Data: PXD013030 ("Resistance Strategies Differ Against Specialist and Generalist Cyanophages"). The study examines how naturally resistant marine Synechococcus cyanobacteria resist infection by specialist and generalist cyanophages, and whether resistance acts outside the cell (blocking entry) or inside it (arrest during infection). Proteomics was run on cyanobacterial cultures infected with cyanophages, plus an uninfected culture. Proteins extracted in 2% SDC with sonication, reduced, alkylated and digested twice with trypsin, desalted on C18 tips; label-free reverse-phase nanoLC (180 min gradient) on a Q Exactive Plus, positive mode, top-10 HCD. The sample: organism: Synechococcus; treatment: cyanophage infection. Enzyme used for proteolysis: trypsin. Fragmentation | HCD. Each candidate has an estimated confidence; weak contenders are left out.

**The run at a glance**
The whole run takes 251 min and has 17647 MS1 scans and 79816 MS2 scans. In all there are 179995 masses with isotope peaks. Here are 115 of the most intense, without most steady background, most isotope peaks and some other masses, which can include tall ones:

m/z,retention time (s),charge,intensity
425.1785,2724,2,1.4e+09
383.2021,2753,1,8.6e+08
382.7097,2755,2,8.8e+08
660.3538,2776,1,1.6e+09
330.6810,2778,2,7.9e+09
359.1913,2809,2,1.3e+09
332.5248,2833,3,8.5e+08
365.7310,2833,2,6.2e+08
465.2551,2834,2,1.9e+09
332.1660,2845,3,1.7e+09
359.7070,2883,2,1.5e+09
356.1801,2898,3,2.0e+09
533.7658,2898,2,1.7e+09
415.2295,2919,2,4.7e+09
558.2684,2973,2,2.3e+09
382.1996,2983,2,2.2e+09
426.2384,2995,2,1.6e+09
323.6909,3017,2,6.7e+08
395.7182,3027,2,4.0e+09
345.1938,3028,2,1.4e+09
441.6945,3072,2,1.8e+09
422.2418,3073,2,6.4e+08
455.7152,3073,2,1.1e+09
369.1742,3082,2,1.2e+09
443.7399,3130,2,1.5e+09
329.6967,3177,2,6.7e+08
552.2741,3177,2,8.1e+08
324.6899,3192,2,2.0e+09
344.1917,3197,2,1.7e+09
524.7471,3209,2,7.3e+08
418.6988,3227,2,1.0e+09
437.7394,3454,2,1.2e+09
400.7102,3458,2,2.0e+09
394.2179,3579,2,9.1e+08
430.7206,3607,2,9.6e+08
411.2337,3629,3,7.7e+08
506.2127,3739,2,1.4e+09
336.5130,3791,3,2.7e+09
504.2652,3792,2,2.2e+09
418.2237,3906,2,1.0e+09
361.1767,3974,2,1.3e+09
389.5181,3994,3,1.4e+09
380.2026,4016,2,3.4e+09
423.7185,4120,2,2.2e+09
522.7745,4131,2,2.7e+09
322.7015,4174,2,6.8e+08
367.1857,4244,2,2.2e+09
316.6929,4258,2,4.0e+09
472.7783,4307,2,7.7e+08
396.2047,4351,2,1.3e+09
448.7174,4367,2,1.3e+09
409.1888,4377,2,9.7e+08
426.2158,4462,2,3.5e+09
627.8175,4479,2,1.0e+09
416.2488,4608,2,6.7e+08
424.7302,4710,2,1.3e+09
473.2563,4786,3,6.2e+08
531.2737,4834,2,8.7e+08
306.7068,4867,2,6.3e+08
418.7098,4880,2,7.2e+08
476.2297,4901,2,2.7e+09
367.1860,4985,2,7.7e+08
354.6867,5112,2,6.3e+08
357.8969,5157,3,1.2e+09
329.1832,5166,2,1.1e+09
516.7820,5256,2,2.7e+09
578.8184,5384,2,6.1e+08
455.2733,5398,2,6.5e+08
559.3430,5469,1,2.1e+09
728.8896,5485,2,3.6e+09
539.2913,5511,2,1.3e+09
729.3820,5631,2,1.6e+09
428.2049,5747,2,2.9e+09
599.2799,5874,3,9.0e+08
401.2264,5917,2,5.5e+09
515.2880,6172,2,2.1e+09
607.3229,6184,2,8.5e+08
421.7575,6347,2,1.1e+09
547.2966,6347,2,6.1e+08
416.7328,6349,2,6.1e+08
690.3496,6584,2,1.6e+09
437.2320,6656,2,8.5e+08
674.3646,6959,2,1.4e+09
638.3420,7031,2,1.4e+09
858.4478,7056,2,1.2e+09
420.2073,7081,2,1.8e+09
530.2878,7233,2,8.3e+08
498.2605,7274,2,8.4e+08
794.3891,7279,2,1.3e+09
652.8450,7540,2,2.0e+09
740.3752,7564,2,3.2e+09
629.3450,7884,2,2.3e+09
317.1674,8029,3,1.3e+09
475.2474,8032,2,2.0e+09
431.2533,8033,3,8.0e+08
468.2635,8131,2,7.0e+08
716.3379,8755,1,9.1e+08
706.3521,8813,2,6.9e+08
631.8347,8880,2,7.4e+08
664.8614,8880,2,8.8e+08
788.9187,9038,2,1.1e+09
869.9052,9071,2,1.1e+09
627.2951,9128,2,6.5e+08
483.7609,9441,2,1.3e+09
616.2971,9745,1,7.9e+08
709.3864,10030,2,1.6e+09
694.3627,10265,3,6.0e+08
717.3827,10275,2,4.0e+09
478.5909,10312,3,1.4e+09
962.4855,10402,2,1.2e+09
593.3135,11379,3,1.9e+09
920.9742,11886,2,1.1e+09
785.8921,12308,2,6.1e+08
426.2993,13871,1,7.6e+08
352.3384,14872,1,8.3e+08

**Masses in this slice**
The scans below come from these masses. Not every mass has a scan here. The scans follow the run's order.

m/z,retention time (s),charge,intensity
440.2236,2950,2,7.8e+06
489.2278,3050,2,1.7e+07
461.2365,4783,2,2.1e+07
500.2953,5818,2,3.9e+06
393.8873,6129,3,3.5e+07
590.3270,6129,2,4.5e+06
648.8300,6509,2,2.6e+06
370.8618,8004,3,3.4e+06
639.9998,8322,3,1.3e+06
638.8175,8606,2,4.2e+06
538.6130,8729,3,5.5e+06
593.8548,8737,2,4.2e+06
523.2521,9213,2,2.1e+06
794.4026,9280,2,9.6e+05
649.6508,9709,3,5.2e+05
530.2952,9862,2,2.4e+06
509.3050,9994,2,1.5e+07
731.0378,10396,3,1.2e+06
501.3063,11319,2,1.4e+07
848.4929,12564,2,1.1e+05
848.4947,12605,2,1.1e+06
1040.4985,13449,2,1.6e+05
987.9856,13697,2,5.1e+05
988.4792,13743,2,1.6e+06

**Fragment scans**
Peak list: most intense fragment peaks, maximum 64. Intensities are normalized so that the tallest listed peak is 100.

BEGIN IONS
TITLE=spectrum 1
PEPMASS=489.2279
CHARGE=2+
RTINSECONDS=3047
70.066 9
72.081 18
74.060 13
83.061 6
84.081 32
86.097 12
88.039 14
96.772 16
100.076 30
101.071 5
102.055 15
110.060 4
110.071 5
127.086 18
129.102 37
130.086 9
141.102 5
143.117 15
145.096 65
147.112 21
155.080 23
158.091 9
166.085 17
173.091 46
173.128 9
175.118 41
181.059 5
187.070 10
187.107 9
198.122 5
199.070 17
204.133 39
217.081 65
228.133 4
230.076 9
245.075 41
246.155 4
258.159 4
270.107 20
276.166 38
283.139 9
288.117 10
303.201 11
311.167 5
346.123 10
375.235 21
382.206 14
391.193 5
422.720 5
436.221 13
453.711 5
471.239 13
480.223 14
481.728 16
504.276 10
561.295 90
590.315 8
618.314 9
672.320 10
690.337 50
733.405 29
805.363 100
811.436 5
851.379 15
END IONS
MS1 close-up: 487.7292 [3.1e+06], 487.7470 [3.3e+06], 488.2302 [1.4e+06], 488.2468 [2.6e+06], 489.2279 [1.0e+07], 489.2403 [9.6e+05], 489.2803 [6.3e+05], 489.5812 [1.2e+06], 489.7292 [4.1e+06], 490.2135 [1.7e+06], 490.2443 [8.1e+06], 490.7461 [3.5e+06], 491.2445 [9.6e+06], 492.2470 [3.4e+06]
Ion assignments: {"72.081": "immonium V", "74.060": "immonium T", "88.039": "immonium D", "102.055": "immonium E", "145.096": "a2", "155.080": "b2-H2O", "158.091": "y1-NH3", "173.091": "b2", "175.118": "y1", "187.070": "int. EG", "199.070": "int. TD-H2O", "217.081": "int. TD", "245.075": "int. DE", "270.107": "b3-H2O", "276.166": "y2", "288.117": "b3", "346.123": "int. TDE", "375.235": "y3", "453.711": "y8^2+", "480.223": "parent-H2O^2+", "504.276": "y4", "561.295": "y5", "672.320": "y6-H2O", "690.337": "y6", "805.363": "y7"}
Top candidate: ATDEGEVTR [0.99]

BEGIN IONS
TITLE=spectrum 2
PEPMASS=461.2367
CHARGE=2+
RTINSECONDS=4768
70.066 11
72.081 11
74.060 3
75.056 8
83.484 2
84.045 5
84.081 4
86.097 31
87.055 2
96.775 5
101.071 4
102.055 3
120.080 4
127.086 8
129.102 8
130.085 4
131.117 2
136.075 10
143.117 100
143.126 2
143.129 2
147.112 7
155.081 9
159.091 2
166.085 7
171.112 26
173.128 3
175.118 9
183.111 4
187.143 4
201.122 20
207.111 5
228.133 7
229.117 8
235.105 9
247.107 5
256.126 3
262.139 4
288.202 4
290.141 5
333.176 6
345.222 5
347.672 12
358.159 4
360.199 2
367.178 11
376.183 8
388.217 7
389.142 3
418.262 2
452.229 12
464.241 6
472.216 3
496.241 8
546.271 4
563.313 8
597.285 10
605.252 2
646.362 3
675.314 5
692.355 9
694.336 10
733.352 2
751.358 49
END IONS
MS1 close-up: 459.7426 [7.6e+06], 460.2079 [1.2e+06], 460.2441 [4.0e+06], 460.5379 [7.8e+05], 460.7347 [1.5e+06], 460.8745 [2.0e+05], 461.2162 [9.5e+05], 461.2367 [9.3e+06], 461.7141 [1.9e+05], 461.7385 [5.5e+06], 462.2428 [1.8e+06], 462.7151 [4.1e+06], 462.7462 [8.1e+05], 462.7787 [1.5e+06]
Ion assignments: {"70.066": "immonium P", "74.060": "immonium T", "84.081": "immonium K-NH3", "86.097": "immonium L/I", "127.086": "int. GP-CO", "129.102": "y1-H2O", "130.085": "y1-NH3", "136.075": "immonium Y", "143.117": "a2", "147.112": "y1", "155.081": "int. GP", "171.112": "b2", "207.111": "int. YA-CO", "228.133": "b3", "235.105": "int. YA", "256.126": "int. GPT", "262.139": "y2", "290.141": "y5-H2O^2+", "333.176": "y3", "347.672": "y6^2+", "367.178": "y7-H2O^2+", "376.183": "y7^2+", "452.229": "parent-H2O^2+", "496.241": "y4", "597.285": "y5", "694.336": "y6", "733.352": "y7-H2O", "751.358": "y7"}
Top candidate: GIGPTYADK [0.99]

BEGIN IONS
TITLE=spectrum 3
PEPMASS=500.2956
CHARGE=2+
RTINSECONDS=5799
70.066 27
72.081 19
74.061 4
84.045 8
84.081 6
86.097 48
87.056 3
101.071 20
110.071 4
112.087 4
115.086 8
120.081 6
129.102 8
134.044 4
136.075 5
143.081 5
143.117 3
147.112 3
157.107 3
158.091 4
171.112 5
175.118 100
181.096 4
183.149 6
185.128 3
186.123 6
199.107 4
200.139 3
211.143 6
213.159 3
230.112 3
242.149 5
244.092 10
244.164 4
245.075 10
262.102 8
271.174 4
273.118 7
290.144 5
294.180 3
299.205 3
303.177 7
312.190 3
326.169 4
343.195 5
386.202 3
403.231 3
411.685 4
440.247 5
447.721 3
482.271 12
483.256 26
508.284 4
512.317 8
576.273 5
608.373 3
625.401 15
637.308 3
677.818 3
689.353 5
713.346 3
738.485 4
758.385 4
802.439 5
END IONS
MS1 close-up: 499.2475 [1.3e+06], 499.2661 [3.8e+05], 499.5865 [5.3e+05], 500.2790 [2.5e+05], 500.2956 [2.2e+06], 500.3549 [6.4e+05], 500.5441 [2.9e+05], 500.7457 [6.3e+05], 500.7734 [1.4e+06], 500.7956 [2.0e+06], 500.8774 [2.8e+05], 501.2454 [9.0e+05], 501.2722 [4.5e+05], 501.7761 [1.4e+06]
Ion assignments: {"72.081": "immonium V", "84.045": "immonium Q-NH3", "84.081": "immonium K-NH3", "86.097": "immonium L/I", "87.056": "immonium N", "101.071": "immonium Q", "134.044": "y1", "143.117": "a1", "171.112": "b1", "244.092": "y2-H2O", "245.075": "y2-NH3", "262.102": "y2", "512.317": "b4", "608.373": "b5-NH3", "625.401": "b5", "738.485": "b6"}
Top candidate: (cam)-INKVIIQD [0.85]

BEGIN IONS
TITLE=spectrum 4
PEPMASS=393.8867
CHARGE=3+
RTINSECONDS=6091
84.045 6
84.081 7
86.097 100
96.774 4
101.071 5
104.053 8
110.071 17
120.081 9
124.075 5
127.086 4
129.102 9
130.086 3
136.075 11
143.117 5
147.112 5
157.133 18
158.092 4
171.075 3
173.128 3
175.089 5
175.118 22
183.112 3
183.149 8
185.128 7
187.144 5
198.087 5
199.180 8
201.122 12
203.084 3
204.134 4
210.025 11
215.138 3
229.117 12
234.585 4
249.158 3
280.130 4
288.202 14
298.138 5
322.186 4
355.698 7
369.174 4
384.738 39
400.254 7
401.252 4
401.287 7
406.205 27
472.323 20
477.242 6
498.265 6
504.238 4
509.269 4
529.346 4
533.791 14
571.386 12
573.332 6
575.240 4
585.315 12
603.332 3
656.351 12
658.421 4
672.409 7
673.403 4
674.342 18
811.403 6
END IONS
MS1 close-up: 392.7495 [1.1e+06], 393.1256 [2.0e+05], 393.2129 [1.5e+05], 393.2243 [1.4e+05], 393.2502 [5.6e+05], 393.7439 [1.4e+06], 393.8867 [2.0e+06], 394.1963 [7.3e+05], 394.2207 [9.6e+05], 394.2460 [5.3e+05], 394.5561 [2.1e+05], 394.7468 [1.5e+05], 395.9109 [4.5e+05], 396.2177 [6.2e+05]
Ion assignments: {"84.045": "immonium E-H2O", "86.097": "immonium L/I", "110.071": "immonium H", "157.133": "a2", "158.092": "y1-NH3", "175.118": "y1", "185.128": "b2", "322.186": "int. AIH", "406.205": "y7^2+", "498.265": "y9^2+", "504.238": "y4", "674.342": "y6", "811.403": "y7"}
Top candidate: LAAIHGIEAER [0.99]
Likely interfering peptide: QSVALLR, 2+, precursor 393.74. Ions: y2 288.202, y3 401.287, y4 472.323, y5 571.386, y6 658.421

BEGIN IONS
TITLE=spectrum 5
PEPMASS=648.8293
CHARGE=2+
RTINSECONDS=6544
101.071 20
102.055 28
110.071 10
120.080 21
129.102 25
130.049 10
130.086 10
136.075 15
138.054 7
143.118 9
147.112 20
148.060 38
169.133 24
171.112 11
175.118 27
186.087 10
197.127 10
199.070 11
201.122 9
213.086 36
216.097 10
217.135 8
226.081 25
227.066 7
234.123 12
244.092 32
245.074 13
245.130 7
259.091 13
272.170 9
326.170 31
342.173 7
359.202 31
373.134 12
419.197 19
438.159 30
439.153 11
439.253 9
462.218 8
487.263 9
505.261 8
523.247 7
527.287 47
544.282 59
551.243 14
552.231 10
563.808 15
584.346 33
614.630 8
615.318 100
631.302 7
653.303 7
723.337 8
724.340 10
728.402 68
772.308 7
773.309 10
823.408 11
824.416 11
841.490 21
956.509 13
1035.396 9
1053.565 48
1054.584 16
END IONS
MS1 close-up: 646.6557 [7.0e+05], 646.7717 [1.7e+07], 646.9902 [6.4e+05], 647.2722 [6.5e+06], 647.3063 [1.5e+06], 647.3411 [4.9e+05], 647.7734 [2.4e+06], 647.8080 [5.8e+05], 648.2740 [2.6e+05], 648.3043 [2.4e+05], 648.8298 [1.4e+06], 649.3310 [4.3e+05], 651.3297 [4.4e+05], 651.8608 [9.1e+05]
Ion assignments: {"101.071": "immonium Q", "102.055": "a1", "175.118": "y1", "186.087": "int. GQ", "213.086": "int. PD", "216.097": "a2", "226.081": "b2-H2O", "227.066": "b2-NH3", "244.092": "b2", "326.170": "int. PDL", "342.173": "y3-NH3", "359.202": "y3", "438.159": "b4-H2O", "439.253": "int. PDLL", "487.263": "y4", "527.287": "y10^2+", "544.282": "y5", "551.243": "b5-H2O", "552.231": "b5-NH3", "615.318": "y6", "728.402": "y7", "841.490": "y8", "956.509": "y9", "1053.565": "y10"}
Top candidate: ENPDLLAGQPSR [0.99]

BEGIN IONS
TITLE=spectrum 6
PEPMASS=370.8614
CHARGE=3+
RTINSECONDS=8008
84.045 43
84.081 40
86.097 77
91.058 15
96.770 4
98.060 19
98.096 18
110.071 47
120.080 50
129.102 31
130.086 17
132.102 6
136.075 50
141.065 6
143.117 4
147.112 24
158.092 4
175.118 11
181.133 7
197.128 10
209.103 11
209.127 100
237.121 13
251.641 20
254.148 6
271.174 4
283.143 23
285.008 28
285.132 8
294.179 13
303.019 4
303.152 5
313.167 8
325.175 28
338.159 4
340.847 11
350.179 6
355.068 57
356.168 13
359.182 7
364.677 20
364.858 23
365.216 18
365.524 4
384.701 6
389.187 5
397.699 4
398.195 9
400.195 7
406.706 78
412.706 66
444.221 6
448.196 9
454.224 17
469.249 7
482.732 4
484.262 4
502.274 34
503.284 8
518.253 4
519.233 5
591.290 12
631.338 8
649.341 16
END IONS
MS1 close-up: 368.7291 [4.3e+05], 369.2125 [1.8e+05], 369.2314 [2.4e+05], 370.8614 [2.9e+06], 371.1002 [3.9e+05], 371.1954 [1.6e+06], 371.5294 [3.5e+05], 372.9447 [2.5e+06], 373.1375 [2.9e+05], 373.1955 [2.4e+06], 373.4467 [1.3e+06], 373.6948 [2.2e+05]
Ion assignments: none made
Top candidate: no confident match

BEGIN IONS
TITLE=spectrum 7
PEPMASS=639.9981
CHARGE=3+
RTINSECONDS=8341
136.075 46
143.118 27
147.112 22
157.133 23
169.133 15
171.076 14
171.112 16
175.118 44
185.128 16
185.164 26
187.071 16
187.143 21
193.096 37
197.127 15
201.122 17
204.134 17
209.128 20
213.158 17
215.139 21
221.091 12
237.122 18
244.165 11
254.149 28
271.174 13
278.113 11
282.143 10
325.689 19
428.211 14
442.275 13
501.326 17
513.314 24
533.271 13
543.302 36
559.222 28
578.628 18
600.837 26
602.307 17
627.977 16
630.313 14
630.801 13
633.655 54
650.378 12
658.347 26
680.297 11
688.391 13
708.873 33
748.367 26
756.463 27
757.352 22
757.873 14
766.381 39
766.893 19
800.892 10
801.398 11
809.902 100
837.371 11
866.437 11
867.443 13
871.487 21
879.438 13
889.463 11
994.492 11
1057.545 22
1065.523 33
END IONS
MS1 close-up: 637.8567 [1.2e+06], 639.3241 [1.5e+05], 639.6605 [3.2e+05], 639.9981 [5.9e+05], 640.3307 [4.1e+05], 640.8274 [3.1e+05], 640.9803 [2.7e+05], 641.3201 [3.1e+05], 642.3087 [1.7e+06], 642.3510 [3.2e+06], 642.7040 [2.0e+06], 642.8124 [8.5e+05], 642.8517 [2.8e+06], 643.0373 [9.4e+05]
Ion assignments: {"157.133": "a2", "175.118": "y1", "185.128": "b2", "282.143": "b3-H2O", "325.689": "y6^2+", "442.275": "y4", "513.314": "y5", "578.628": "y16^3+", "602.307": "y17^3+", "650.378": "y6", "680.297": "b6", "867.443": "y16^2+"}
Top candidate: LADDQHLASFGIHAAPVR [0.85]

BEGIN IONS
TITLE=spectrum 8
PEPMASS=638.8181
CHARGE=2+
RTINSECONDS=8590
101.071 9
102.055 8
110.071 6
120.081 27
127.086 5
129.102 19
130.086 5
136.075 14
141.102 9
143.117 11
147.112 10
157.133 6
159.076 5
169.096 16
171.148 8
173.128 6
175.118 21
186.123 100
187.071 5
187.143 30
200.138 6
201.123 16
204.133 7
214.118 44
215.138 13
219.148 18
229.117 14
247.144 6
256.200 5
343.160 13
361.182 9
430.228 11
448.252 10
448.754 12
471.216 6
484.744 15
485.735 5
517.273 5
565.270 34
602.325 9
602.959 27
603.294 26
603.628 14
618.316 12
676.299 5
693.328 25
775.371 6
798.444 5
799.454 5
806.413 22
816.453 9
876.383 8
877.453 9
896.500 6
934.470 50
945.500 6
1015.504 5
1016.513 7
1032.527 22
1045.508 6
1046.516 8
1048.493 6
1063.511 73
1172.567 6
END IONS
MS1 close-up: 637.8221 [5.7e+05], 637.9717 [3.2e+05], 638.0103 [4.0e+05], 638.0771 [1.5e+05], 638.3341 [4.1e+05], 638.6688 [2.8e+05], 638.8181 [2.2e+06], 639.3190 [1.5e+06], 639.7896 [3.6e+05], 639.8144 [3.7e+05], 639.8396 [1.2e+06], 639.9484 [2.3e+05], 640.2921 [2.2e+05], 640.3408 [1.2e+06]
Ion assignments: {"101.071": "immonium Q", "102.055": "immonium E", "120.081": "immonium F", "159.076": "int. EG-CO", "175.118": "y1", "186.123": "a2", "187.071": "int. EG", "201.123": "int. VE-CO", "214.118": "b2", "229.117": "int. VE", "343.160": "b3", "361.182": "y3", "471.216": "b5", "565.270": "y5", "676.299": "y6-NH3", "693.328": "y6", "806.413": "y7", "877.453": "y8", "934.470": "y9", "1045.508": "y10-H2O", "1046.516": "y10-H2O M+1", "1063.511": "y10"}
Top candidate: NVEGALQGFGER [0.99]

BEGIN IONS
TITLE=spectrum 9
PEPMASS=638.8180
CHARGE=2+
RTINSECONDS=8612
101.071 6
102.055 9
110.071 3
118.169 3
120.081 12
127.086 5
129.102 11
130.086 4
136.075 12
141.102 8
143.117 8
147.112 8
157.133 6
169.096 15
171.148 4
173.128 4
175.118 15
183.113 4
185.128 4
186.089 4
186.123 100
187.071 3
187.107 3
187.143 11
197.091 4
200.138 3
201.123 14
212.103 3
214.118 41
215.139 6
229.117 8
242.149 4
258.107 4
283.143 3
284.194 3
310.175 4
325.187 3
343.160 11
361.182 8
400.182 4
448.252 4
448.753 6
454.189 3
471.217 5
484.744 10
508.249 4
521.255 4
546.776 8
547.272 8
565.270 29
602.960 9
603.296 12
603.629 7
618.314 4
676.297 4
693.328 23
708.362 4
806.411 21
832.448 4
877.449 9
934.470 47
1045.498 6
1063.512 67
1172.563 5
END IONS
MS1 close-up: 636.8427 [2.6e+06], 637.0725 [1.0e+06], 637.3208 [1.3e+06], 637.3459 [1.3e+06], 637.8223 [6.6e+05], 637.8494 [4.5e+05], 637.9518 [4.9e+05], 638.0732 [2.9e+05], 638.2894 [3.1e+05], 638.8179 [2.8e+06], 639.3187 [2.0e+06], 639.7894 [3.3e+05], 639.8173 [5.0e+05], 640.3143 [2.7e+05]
The same precursor as scan 8 and at about the same time. The peaks in common include scan 8's y1, y3, y5, y6, y7, y8, y9 and y10.
Ion assignments: {"101.071": "immonium Q", "102.055": "immonium E", "120.081": "immonium F", "157.133": "int. AL-CO", "175.118": "y1", "185.128": "int. AL", "186.123": "a2", "187.071": "int. EG", "197.091": "b2-NH3", "201.123": "int. VE-CO", "214.118": "b2", "229.117": "int. VE", "242.149": "int. LQ", "258.107": "int. EGA", "343.160": "b3", "361.182": "y3", "400.182": "b4", "454.189": "b5-NH3", "471.217": "b5", "508.249": "y4", "565.270": "y5", "676.297": "y6-NH3", "693.328": "y6", "806.411": "y7", "877.449": "y8", "934.470": "y9", "1045.498": "y10-H2O", "1063.512": "y10"}
Top candidate: NVEGALQGFGER [0.99]

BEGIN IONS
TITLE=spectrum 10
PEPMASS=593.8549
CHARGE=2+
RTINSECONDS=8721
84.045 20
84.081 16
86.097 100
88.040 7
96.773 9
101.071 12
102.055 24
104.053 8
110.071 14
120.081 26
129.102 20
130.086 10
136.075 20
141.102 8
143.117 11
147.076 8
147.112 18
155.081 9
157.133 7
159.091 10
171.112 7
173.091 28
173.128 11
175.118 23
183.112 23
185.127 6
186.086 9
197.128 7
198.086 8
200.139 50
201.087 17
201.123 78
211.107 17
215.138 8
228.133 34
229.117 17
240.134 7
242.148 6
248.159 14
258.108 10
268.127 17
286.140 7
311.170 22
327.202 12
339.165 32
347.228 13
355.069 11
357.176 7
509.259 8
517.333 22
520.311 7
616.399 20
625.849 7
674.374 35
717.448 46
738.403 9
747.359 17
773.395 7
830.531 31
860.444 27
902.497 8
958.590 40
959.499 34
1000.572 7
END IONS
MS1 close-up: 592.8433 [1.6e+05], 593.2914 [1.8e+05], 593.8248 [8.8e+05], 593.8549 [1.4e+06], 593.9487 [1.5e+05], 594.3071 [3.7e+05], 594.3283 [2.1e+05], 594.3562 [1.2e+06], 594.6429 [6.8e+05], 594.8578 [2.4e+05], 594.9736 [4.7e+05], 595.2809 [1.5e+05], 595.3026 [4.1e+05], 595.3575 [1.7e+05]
Ion assignments: {"84.045": "immonium E-H2O", "84.081": "immonium K-NH3", "86.097": "immonium L/I", "102.055": "a1", "129.102": "y1-H2O", "130.086": "y1-NH3", "143.117": "int. GI-CO", "147.112": "y1", "157.133": "int. AL-CO", "171.112": "int. GI", "185.127": "int. AL", "197.128": "int. LT-H2O", "201.123": "a2", "211.107": "b2-H2O", "215.138": "int. LT", "228.133": "int. VGA", "229.117": "b2", "242.148": "int. GAL", "248.159": "y2", "268.127": "b3-H2O", "286.140": "b3", "339.165": "b4-H2O", "347.228": "y3", "357.176": "b4", "517.333": "y5", "616.399": "y6", "717.448": "y7", "830.531": "y8", "958.590": "y10"}
Top candidate: EVGALTVGIVTK [0.99]

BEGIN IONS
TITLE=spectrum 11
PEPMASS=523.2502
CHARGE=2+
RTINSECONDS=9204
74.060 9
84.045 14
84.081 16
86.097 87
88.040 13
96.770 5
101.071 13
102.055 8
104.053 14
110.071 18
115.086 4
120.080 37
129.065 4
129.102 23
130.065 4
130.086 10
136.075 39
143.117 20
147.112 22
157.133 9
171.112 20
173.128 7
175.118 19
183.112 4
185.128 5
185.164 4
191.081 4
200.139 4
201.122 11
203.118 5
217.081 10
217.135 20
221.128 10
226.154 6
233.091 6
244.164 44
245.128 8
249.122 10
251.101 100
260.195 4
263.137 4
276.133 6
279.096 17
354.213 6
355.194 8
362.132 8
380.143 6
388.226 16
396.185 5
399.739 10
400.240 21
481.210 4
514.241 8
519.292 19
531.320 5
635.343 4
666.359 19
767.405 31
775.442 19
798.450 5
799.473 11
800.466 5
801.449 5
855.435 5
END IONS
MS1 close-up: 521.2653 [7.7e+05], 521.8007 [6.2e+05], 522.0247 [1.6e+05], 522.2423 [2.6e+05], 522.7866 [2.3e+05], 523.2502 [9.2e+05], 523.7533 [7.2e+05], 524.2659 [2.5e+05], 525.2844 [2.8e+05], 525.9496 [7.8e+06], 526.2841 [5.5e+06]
Ion assignments: {"74.060": "immonium T", "84.045": "immonium Q-NH3", "84.081": "immonium K-NH3", "88.040": "a1", "101.071": "immonium Q", "120.080": "immonium F", "129.102": "y1-H2O", "130.086": "y1-NH3", "136.075": "immonium Y", "147.112": "y1", "221.128": "int. TF-CO", "226.154": "y2-H2O", "244.164": "y2", "249.122": "int. TF", "251.101": "a2", "276.133": "int. FQ", "279.096": "b2", "354.213": "y3-H2O", "355.194": "y3-NH3", "362.132": "b3-H2O", "380.143": "b3", "514.241": "parent-H2O^2+", "519.292": "y4", "666.359": "y5", "767.405": "y6"}
Top candidate: DYTFFQPK [0.99]

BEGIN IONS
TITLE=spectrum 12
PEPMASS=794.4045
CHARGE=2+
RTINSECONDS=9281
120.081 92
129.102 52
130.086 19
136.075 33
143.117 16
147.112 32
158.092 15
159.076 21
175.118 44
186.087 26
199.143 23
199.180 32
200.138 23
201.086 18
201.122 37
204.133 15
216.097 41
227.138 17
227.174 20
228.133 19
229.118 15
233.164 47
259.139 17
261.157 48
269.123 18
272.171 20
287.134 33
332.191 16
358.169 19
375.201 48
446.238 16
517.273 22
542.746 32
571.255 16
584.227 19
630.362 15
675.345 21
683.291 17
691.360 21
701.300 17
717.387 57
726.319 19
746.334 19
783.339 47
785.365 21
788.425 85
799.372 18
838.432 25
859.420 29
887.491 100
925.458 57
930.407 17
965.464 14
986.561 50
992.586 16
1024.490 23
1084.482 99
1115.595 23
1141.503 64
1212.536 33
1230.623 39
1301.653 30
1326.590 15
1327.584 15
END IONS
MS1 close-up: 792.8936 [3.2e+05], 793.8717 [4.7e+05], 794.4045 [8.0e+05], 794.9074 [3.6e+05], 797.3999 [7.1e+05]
Ion assignments: {"129.102": "y1-H2O", "130.086": "y1-NH3", "147.112": "y1", "159.076": "b2", "186.087": "int. AGG", "204.133": "y2", "216.097": "b3", "259.139": "a4", "261.157": "y3", "269.123": "b4-H2O", "287.134": "b4", "332.191": "y4", "358.169": "b5", "517.273": "y6", "584.227": "b7-H2O", "630.362": "y7", "683.291": "b8-H2O", "701.300": "b8", "717.387": "y8", "788.425": "y9", "887.491": "y10", "986.561": "y11", "1115.595": "y12", "1230.623": "y13", "1301.653": "y14"}
Top candidate: SAGAADEVVASINAAGGK [0.99]

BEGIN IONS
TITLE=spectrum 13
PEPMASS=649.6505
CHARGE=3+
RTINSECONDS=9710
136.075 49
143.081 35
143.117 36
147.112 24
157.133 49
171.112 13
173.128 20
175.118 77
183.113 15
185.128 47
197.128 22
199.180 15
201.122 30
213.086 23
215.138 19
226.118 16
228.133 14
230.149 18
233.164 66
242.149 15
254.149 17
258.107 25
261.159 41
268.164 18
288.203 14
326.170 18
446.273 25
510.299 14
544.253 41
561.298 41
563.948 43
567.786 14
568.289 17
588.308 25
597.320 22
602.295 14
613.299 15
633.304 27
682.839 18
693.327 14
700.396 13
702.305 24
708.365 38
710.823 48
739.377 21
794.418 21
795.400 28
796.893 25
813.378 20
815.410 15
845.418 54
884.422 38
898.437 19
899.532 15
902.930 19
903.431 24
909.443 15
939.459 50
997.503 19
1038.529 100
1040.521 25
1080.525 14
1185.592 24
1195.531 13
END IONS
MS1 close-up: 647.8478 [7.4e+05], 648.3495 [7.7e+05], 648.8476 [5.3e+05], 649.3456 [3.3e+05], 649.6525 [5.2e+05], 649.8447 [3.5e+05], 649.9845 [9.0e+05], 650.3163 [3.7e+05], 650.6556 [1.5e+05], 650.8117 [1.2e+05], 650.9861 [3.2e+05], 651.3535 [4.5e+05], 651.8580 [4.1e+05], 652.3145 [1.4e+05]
Ion assignments: {"143.081": "b2", "175.118": "y1", "258.107": "b3", "326.170": "int. PDL", "563.948": "y15^3+", "567.786": "b11^2+", "568.289": "b11^2+ M+1", "613.299": "y5", "633.304": "y11^2+", "682.839": "y12^2+", "739.377": "y13^2+", "796.893": "y14^2+", "813.378": "b8", "845.418": "y15^2+", "884.422": "y8", "902.930": "y16^2+", "903.431": "y16^2+ M+1", "997.503": "y9"}
Top candidate: AADPDLVMHLAAESHVDR [0.99]

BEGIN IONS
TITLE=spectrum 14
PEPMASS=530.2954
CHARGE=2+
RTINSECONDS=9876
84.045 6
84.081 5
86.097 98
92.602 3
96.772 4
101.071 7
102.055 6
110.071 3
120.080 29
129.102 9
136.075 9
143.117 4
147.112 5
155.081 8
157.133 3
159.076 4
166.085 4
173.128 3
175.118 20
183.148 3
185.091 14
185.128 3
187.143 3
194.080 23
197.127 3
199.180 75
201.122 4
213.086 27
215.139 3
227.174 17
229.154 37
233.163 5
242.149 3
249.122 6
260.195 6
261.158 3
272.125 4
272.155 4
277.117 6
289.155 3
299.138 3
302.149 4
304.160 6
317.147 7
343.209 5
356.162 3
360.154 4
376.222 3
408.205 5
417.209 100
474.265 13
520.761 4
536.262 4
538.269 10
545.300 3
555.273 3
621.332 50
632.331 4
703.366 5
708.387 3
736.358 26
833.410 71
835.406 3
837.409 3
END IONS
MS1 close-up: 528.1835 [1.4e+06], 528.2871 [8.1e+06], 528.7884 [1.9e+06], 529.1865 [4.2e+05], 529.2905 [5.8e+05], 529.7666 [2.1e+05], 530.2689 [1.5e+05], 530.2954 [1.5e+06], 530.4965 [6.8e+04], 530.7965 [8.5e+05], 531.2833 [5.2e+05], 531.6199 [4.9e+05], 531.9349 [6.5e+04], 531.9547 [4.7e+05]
Ion assignments: {"84.045": "immonium E-H2O", "86.097": "immonium L/I", "102.055": "immonium E", "120.080": "immonium F", "175.118": "y1", "185.091": "int. PD-CO", "199.180": "a2", "213.086": "int. PD", "227.174": "b2", "304.160": "y2", "360.154": "int. PDF", "408.205": "y7-H2O^2+", "417.209": "y7^2+", "474.265": "y4", "621.332": "y5", "736.358": "y6", "833.410": "y7"}
Top candidate: LIPDFGIER [0.99]

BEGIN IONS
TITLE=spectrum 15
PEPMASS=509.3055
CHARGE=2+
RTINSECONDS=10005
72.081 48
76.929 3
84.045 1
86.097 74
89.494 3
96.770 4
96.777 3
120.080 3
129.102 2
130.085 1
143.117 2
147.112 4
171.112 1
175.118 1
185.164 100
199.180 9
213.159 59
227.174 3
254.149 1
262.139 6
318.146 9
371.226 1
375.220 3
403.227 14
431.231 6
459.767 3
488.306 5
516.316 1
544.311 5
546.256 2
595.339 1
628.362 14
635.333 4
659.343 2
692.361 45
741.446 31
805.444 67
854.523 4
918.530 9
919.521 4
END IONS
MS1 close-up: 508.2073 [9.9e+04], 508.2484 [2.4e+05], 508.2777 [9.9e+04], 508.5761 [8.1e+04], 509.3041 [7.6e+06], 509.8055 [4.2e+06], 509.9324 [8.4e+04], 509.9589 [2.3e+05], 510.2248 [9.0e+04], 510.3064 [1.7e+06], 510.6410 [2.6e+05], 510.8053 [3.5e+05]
Ion assignments: {"72.081": "immonium V", "86.097": "immonium L/I", "129.102": "y1-H2O", "130.085": "y1-NH3", "143.117": "int. IG-CO", "147.112": "y1", "171.112": "int. IG", "185.164": "a2", "199.180": "int. LI-CO", "213.159": "b2", "227.174": "int. LI", "262.139": "y2", "318.146": "int. IGM(ox)", "371.226": "y7-CH4SO^2+", "375.220": "y3", "403.227": "y7^2+", "431.231": "int. LIGM(ox)", "459.767": "y8^2+", "488.306": "y4", "628.362": "y6-CH4SO", "635.333": "y5", "692.361": "y6", "741.446": "y7-CH4SO", "805.444": "y7", "918.530": "y8"}
Top candidate: VLIGM(ox)LLDK [0.99]

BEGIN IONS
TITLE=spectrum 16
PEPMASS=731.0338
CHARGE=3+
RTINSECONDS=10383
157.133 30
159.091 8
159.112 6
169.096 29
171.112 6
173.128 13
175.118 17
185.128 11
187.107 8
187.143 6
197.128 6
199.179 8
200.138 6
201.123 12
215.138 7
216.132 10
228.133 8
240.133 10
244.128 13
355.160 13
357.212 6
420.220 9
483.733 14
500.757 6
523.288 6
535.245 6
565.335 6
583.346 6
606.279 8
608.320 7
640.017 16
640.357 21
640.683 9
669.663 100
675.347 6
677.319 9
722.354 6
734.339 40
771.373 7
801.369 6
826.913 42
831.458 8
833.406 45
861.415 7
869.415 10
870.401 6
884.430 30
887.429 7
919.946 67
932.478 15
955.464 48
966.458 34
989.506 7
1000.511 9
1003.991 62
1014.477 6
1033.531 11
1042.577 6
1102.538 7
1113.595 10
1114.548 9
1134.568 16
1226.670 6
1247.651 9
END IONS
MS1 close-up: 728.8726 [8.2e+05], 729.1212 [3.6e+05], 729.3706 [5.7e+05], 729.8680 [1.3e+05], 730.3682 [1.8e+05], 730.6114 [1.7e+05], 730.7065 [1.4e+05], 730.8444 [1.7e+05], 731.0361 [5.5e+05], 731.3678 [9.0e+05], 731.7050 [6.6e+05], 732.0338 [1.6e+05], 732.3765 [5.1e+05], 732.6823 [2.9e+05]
Ion assignments: {"157.133": "a2", "159.091": "immonium W", "175.118": "y1", "185.128": "b2", "240.133": "int. PAA", "355.160": "int. PAAD", "669.663": "y18^3+", "771.373": "y6", "826.913": "y14^2+", "884.430": "y15^2+", "919.946": "y16^2+", "955.464": "y17^2+", "1003.991": "y18^2+", "1014.477": "y8"}
Top candidate: AIPAADGSQRPIGWYFTQGR [0.90]

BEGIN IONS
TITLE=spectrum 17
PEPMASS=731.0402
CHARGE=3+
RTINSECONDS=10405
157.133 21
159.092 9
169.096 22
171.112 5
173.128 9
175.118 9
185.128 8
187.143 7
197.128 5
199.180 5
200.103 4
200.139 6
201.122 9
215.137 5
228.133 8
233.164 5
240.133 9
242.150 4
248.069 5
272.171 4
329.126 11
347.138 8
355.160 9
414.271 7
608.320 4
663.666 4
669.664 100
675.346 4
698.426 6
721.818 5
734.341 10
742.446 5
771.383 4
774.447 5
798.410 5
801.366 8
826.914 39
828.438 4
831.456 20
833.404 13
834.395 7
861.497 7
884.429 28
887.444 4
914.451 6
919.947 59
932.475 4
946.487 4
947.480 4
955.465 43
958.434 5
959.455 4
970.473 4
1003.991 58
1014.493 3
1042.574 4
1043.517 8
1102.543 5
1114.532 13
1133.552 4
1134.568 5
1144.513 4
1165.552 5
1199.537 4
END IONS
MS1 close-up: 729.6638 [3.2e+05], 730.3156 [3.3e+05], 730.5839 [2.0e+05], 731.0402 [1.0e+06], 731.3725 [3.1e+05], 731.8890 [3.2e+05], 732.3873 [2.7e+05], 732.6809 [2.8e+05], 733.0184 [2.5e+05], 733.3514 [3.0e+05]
Same precursor as scan 16 and at about the same time. Recurring here: that scan's y1, y6, y14^2+, y15^2+, y16^2+, y17^2+, y18^2+ and y18^3+.
Ion assignments: {"157.133": "a2", "159.092": "immonium W", "169.096": "int. PA", "171.112": "int. IG", "175.118": "y1", "185.128": "b2", "240.133": "int. PAA", "355.160": "int. PAAD", "608.320": "y5", "669.664": "y18^3+", "771.383": "y6", "798.410": "y13^2+", "826.914": "y14^2+", "884.429": "y15^2+", "919.947": "y16^2+", "955.465": "y17^2+", "1003.991": "y18^2+"}
Top candidate: AIPAADGSQRPIGWYFTQGR [0.99]

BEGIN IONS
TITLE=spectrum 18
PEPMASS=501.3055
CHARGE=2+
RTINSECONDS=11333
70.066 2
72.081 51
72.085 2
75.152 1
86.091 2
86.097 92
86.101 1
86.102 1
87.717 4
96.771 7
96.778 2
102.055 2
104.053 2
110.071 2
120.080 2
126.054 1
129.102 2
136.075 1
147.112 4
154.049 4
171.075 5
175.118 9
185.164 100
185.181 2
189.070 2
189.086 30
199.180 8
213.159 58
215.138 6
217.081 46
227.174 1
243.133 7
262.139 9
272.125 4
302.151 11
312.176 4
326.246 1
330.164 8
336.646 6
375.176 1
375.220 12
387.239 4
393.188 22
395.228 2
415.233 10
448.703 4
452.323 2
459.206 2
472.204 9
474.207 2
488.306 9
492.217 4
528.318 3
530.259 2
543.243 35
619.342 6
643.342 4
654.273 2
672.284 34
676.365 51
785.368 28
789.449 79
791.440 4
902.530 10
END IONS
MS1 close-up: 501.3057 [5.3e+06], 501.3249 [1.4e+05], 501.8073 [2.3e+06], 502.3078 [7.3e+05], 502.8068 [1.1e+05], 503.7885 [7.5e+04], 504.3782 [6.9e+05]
Relative to scan 15, the neutral mass is about 16.00 Da lighter. Recurring here: that scan's b2, y1, y2, y3 and y4. Moved by the same mass, divided by the ion's charge: scan 15's y5 to 619.342, y6 to 676.365, y7 to 789.449, y7^2+ to 395.228, y8 to 902.530.
Ion assignments: {"72.081": "immonium V", "86.097": "immonium L/I", "104.053": "immonium M", "129.102": "y1-H2O", "147.112": "y1", "185.164": "a2", "189.070": "int. GM", "199.180": "int. LI-CO", "213.159": "b2", "227.174": "int. LI", "262.139": "y2", "302.151": "int. IGM", "326.246": "b3", "375.220": "y3", "395.228": "y7^2+", "415.233": "int. LIGM", "488.306": "y4", "619.342": "y5", "676.365": "y6", "789.449": "y7", "902.530": "y8"}
Top candidate: VLIGMLLDK [0.99]

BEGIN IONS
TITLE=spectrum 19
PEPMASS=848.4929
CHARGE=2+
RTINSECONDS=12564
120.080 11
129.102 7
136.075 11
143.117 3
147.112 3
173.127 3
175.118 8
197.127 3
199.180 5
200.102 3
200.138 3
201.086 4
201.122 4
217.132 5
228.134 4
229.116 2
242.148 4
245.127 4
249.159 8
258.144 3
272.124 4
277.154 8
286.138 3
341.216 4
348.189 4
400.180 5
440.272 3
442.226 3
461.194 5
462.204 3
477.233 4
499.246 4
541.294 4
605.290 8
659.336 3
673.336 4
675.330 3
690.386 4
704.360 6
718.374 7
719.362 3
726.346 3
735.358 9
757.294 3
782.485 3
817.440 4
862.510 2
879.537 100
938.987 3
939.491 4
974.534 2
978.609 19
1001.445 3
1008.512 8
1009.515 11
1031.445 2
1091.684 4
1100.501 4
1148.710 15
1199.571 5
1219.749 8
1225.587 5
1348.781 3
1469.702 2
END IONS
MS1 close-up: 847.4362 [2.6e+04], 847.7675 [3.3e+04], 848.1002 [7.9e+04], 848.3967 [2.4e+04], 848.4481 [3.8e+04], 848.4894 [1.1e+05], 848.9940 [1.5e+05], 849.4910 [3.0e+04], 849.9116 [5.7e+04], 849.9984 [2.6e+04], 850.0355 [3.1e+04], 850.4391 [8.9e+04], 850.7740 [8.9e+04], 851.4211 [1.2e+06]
Ion assignments: {"136.075": "immonium Y", "175.118": "y1", "197.127": "int. VP", "200.138": "int. LN-CO", "201.086": "int. AE", "228.134": "int. LN", "242.148": "int. AGL", "249.159": "a2", "272.124": "int. AEA", "277.154": "b2", "341.216": "int. LLN", "348.189": "b3", "440.272": "y8^2+", "477.233": "b4", "605.290": "b6", "718.374": "b7", "782.485": "y7", "817.440": "b8", "862.510": "y8-NH3", "879.537": "y8", "978.609": "y9", "1091.684": "y10", "1148.710": "y11", "1219.749": "y12", "1348.781": "y13"}
Top candidate: YIAEAGLVPPALLNVR [0.99]

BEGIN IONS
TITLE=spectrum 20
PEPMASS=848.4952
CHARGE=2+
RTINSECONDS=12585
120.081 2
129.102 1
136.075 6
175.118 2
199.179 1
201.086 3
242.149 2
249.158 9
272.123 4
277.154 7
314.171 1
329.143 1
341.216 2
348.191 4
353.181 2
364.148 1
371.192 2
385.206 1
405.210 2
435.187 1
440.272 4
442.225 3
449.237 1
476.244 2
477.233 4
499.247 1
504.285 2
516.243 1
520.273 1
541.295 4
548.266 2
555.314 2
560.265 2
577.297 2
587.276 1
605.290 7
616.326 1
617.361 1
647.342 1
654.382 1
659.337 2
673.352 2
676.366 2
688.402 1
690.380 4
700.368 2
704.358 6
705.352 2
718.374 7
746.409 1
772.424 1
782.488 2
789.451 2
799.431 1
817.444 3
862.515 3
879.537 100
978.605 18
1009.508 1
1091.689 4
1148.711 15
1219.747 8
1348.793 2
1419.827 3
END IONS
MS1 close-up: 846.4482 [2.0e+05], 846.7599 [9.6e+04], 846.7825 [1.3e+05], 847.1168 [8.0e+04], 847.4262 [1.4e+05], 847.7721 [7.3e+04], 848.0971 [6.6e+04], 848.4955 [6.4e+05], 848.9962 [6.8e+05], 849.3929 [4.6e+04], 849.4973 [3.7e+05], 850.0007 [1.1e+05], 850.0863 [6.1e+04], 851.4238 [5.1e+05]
Same precursor as scan 19 and at about the same time. Shared peaks include that scan's y7, y8, y8^2+, y9, y10, y11, y12 and y13.
Ion assignments: {"136.075": "immonium Y", "175.118": "y1", "201.086": "int. AE", "242.149": "int. AGL", "249.158": "a2", "272.123": "int. AEA", "277.154": "b2", "314.171": "int. IAE", "329.143": "int. AEAG", "341.216": "int. LLN", "348.191": "b3", "371.192": "int. EAGL", "385.206": "int. IAEA", "440.272": "y8^2+", "449.237": "a4", "477.233": "b4", "520.273": "a5", "548.266": "b5", "577.297": "a6", "587.276": "b6-H2O", "605.290": "b6", "690.380": "a7", "700.368": "b7-H2O", "718.374": "b7", "782.488": "y7", "789.451": "a8", "799.431": "b8-H2O", "817.444": "b8", "862.515": "y8-NH3", "879.537": "y8", "978.605": "y9", "1091.689": "y10", "1148.711": "y11", "1219.747": "y12", "1348.793": "y13", "1419.827": "y14"}
Top candidate: YIAEAGLVPPALLNVR [0.99]

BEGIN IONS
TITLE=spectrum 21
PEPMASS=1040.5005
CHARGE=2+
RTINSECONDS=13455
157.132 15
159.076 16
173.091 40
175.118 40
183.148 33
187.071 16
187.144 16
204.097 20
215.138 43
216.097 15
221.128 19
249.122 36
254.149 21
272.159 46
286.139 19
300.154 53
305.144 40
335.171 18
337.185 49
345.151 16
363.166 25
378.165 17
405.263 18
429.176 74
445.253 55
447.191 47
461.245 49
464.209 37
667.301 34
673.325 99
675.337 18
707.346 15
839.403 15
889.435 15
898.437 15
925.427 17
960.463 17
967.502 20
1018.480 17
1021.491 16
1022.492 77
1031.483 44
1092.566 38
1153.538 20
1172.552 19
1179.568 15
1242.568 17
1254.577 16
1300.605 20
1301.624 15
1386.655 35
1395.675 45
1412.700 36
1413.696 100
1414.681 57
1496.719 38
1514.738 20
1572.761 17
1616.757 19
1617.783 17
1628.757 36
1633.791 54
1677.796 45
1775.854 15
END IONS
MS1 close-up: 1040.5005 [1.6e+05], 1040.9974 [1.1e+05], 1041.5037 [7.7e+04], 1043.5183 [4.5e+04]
Ion assignments: {"187.071": "y2-NH3", "204.097": "y2", "215.138": "a2", "216.097": "int. TGG", "272.159": "a3", "300.154": "b3", "305.144": "y3", "363.166": "int. TGGF", "429.176": "b4-H2O", "447.191": "b4", "667.301": "y7", "707.346": "b12^2+", "1031.483": "parent-H2O^2+", "1153.538": "b10", "1300.605": "b11", "1395.675": "b12-H2O", "1413.696": "b12", "1496.719": "b13-H2O", "1514.738": "b13", "1616.757": "y15-NH3", "1628.757": "b15", "1633.791": "y15", "1775.854": "b16"}
Top candidate: ELGM(ox)PIIMHDFITGGFTAN [0.99]

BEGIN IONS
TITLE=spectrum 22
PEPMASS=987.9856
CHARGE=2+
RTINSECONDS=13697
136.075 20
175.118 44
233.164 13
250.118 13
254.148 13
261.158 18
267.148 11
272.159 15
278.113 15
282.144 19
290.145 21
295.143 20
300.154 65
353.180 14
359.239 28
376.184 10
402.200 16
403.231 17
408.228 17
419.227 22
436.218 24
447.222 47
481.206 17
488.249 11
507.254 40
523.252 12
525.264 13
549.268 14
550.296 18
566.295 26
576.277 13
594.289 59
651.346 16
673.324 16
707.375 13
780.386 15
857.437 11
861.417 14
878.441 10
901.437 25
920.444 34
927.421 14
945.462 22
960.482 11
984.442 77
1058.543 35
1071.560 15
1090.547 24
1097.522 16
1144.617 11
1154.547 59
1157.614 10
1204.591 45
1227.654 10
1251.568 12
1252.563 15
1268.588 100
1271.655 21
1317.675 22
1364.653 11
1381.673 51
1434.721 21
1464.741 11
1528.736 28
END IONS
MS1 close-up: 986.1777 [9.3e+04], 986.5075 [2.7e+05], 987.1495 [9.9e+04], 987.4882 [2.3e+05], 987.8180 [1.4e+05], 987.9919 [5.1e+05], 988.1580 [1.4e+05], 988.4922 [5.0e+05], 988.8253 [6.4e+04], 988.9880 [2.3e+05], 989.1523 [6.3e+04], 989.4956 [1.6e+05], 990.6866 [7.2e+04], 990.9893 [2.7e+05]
Ion assignments: {"175.118": "y1", "233.164": "int. IF-CO", "261.158": "int. IF", "267.148": "int. FF-CO", "272.159": "a3", "282.144": "b3-H2O", "290.145": "y2", "295.143": "int. FF", "300.154": "b3", "376.184": "int. DIF", "403.231": "y3", "408.228": "int. IFF", "419.227": "a4", "447.222": "b4", "523.252": "int. DIFF", "549.268": "y9^2+", "550.296": "y4", "566.295": "a5", "576.277": "b5-H2O", "594.289": "b5", "651.346": "y5", "707.375": "b6", "780.386": "y6", "861.417": "b8-NH3", "878.441": "b8", "920.444": "y8-CH4SO", "927.421": "y7", "984.442": "y8", "1090.547": "y10-CH4SO", "1097.522": "y9", "1154.547": "y10", "1204.591": "y11-CH4SO", "1251.568": "y11-NH3", "1252.563": "y11-NH3 M+1", "1268.588": "y11", "1317.675": "y12-CH4SO", "1364.653": "y12-NH3", "1381.673": "y12", "1464.741": "y13-CH4SO", "1528.736": "y13"}
Top candidate: ADIFFINGLGM(ox)ETFLDR [0.99]

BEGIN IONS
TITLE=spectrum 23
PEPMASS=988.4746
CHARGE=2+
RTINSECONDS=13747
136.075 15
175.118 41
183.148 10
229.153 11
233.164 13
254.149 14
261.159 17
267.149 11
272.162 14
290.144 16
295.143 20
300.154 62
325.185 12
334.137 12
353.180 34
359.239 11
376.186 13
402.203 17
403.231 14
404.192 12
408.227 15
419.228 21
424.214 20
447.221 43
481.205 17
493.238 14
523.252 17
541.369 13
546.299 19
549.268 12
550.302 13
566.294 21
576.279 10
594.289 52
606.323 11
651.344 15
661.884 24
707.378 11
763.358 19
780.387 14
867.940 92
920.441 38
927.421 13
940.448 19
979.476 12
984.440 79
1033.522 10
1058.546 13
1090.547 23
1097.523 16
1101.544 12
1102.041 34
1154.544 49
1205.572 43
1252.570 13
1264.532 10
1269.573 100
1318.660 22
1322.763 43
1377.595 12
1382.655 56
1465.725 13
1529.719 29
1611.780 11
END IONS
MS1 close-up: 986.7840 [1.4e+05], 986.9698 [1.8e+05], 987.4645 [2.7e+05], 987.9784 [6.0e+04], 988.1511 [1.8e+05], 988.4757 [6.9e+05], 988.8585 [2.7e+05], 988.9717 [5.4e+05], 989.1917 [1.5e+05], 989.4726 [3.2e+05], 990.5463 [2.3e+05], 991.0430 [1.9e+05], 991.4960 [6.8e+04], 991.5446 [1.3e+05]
Against scan 22, this peptide measures about 0.98 Da heavier. Shared peaks include scan 22's y4, y5, y6, y7, y8, y9, y9^2+ and y10. Moved by the same mass: scan 22's y11 to 1269.573, y12 to 1382.655, y13 to 1529.719.
Ion assignments: {"175.118": "y1", "233.164": "int. IF-CO", "261.159": "int. IF", "267.149": "int. FF-CO", "272.162": "a3", "290.144": "y2", "295.143": "int. FF", "300.154": "b3", "376.186": "int. DIF", "403.231": "y3", "408.227": "int. IFF", "419.228": "a4", "447.221": "b4", "523.252": "int. DIFF", "549.268": "y9^2+", "550.302": "y4", "566.294": "a5", "576.279": "b5-H2O", "594.289": "b5", "651.344": "y5", "707.378": "b6", "763.358": "y6-NH3", "780.387": "y6", "920.441": "y8-CH4SO", "927.421": "y7", "979.476": "parent-H2O^2+", "984.440": "y8", "1033.522": "y9-CH4SO", "1090.547": "y10-CH4SO", "1097.523": "y9", "1154.544": "y10", "1205.572": "y11-CH4SO", "1269.573": "y11", "1318.660": "y12-CH4SO", "1382.655": "y12", "1465.725": "y13-CH4SO", "1529.719": "y13"}
Top candidate: ADIFFIN(deam)GLGM(ox)ETFLDR [0.99]

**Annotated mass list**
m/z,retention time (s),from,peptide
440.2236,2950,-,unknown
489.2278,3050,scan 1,ATDEGEVTR
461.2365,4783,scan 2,GIGPTYADK
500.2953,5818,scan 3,(cam)-INKVIIQD
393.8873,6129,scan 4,LAAIHGIEAER
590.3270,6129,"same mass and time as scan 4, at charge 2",LAAIHGIEAER
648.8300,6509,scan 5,ENPDLLAGQPSR
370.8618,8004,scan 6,unknown
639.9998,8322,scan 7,LADDQHLASFGIHAAPVR
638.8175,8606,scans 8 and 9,NVEGALQGFGER
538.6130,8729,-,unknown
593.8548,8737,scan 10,EVGALTVGIVTK
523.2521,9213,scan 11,DYTFFQPK
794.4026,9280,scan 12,SAGAADEVVASINAAGGK
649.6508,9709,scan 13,AADPDLVMHLAAESHVDR
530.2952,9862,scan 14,LIPDFGIER
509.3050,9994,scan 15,VLIGM(ox)LLDK
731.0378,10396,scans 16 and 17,AIPAADGSQRPIGWYFTQGR
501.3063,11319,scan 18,VLIGMLLDK
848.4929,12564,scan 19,YIAEAGLVPPALLNVR
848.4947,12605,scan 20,YIAEAGLVPPALLNVR
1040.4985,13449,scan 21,ELGM(ox)PIIMHDFITGGFTAN
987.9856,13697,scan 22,ADIFFINGLGM(ox)ETFLDR
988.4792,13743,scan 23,ADIFFIN(deam)GLGM(ox)ETFLDR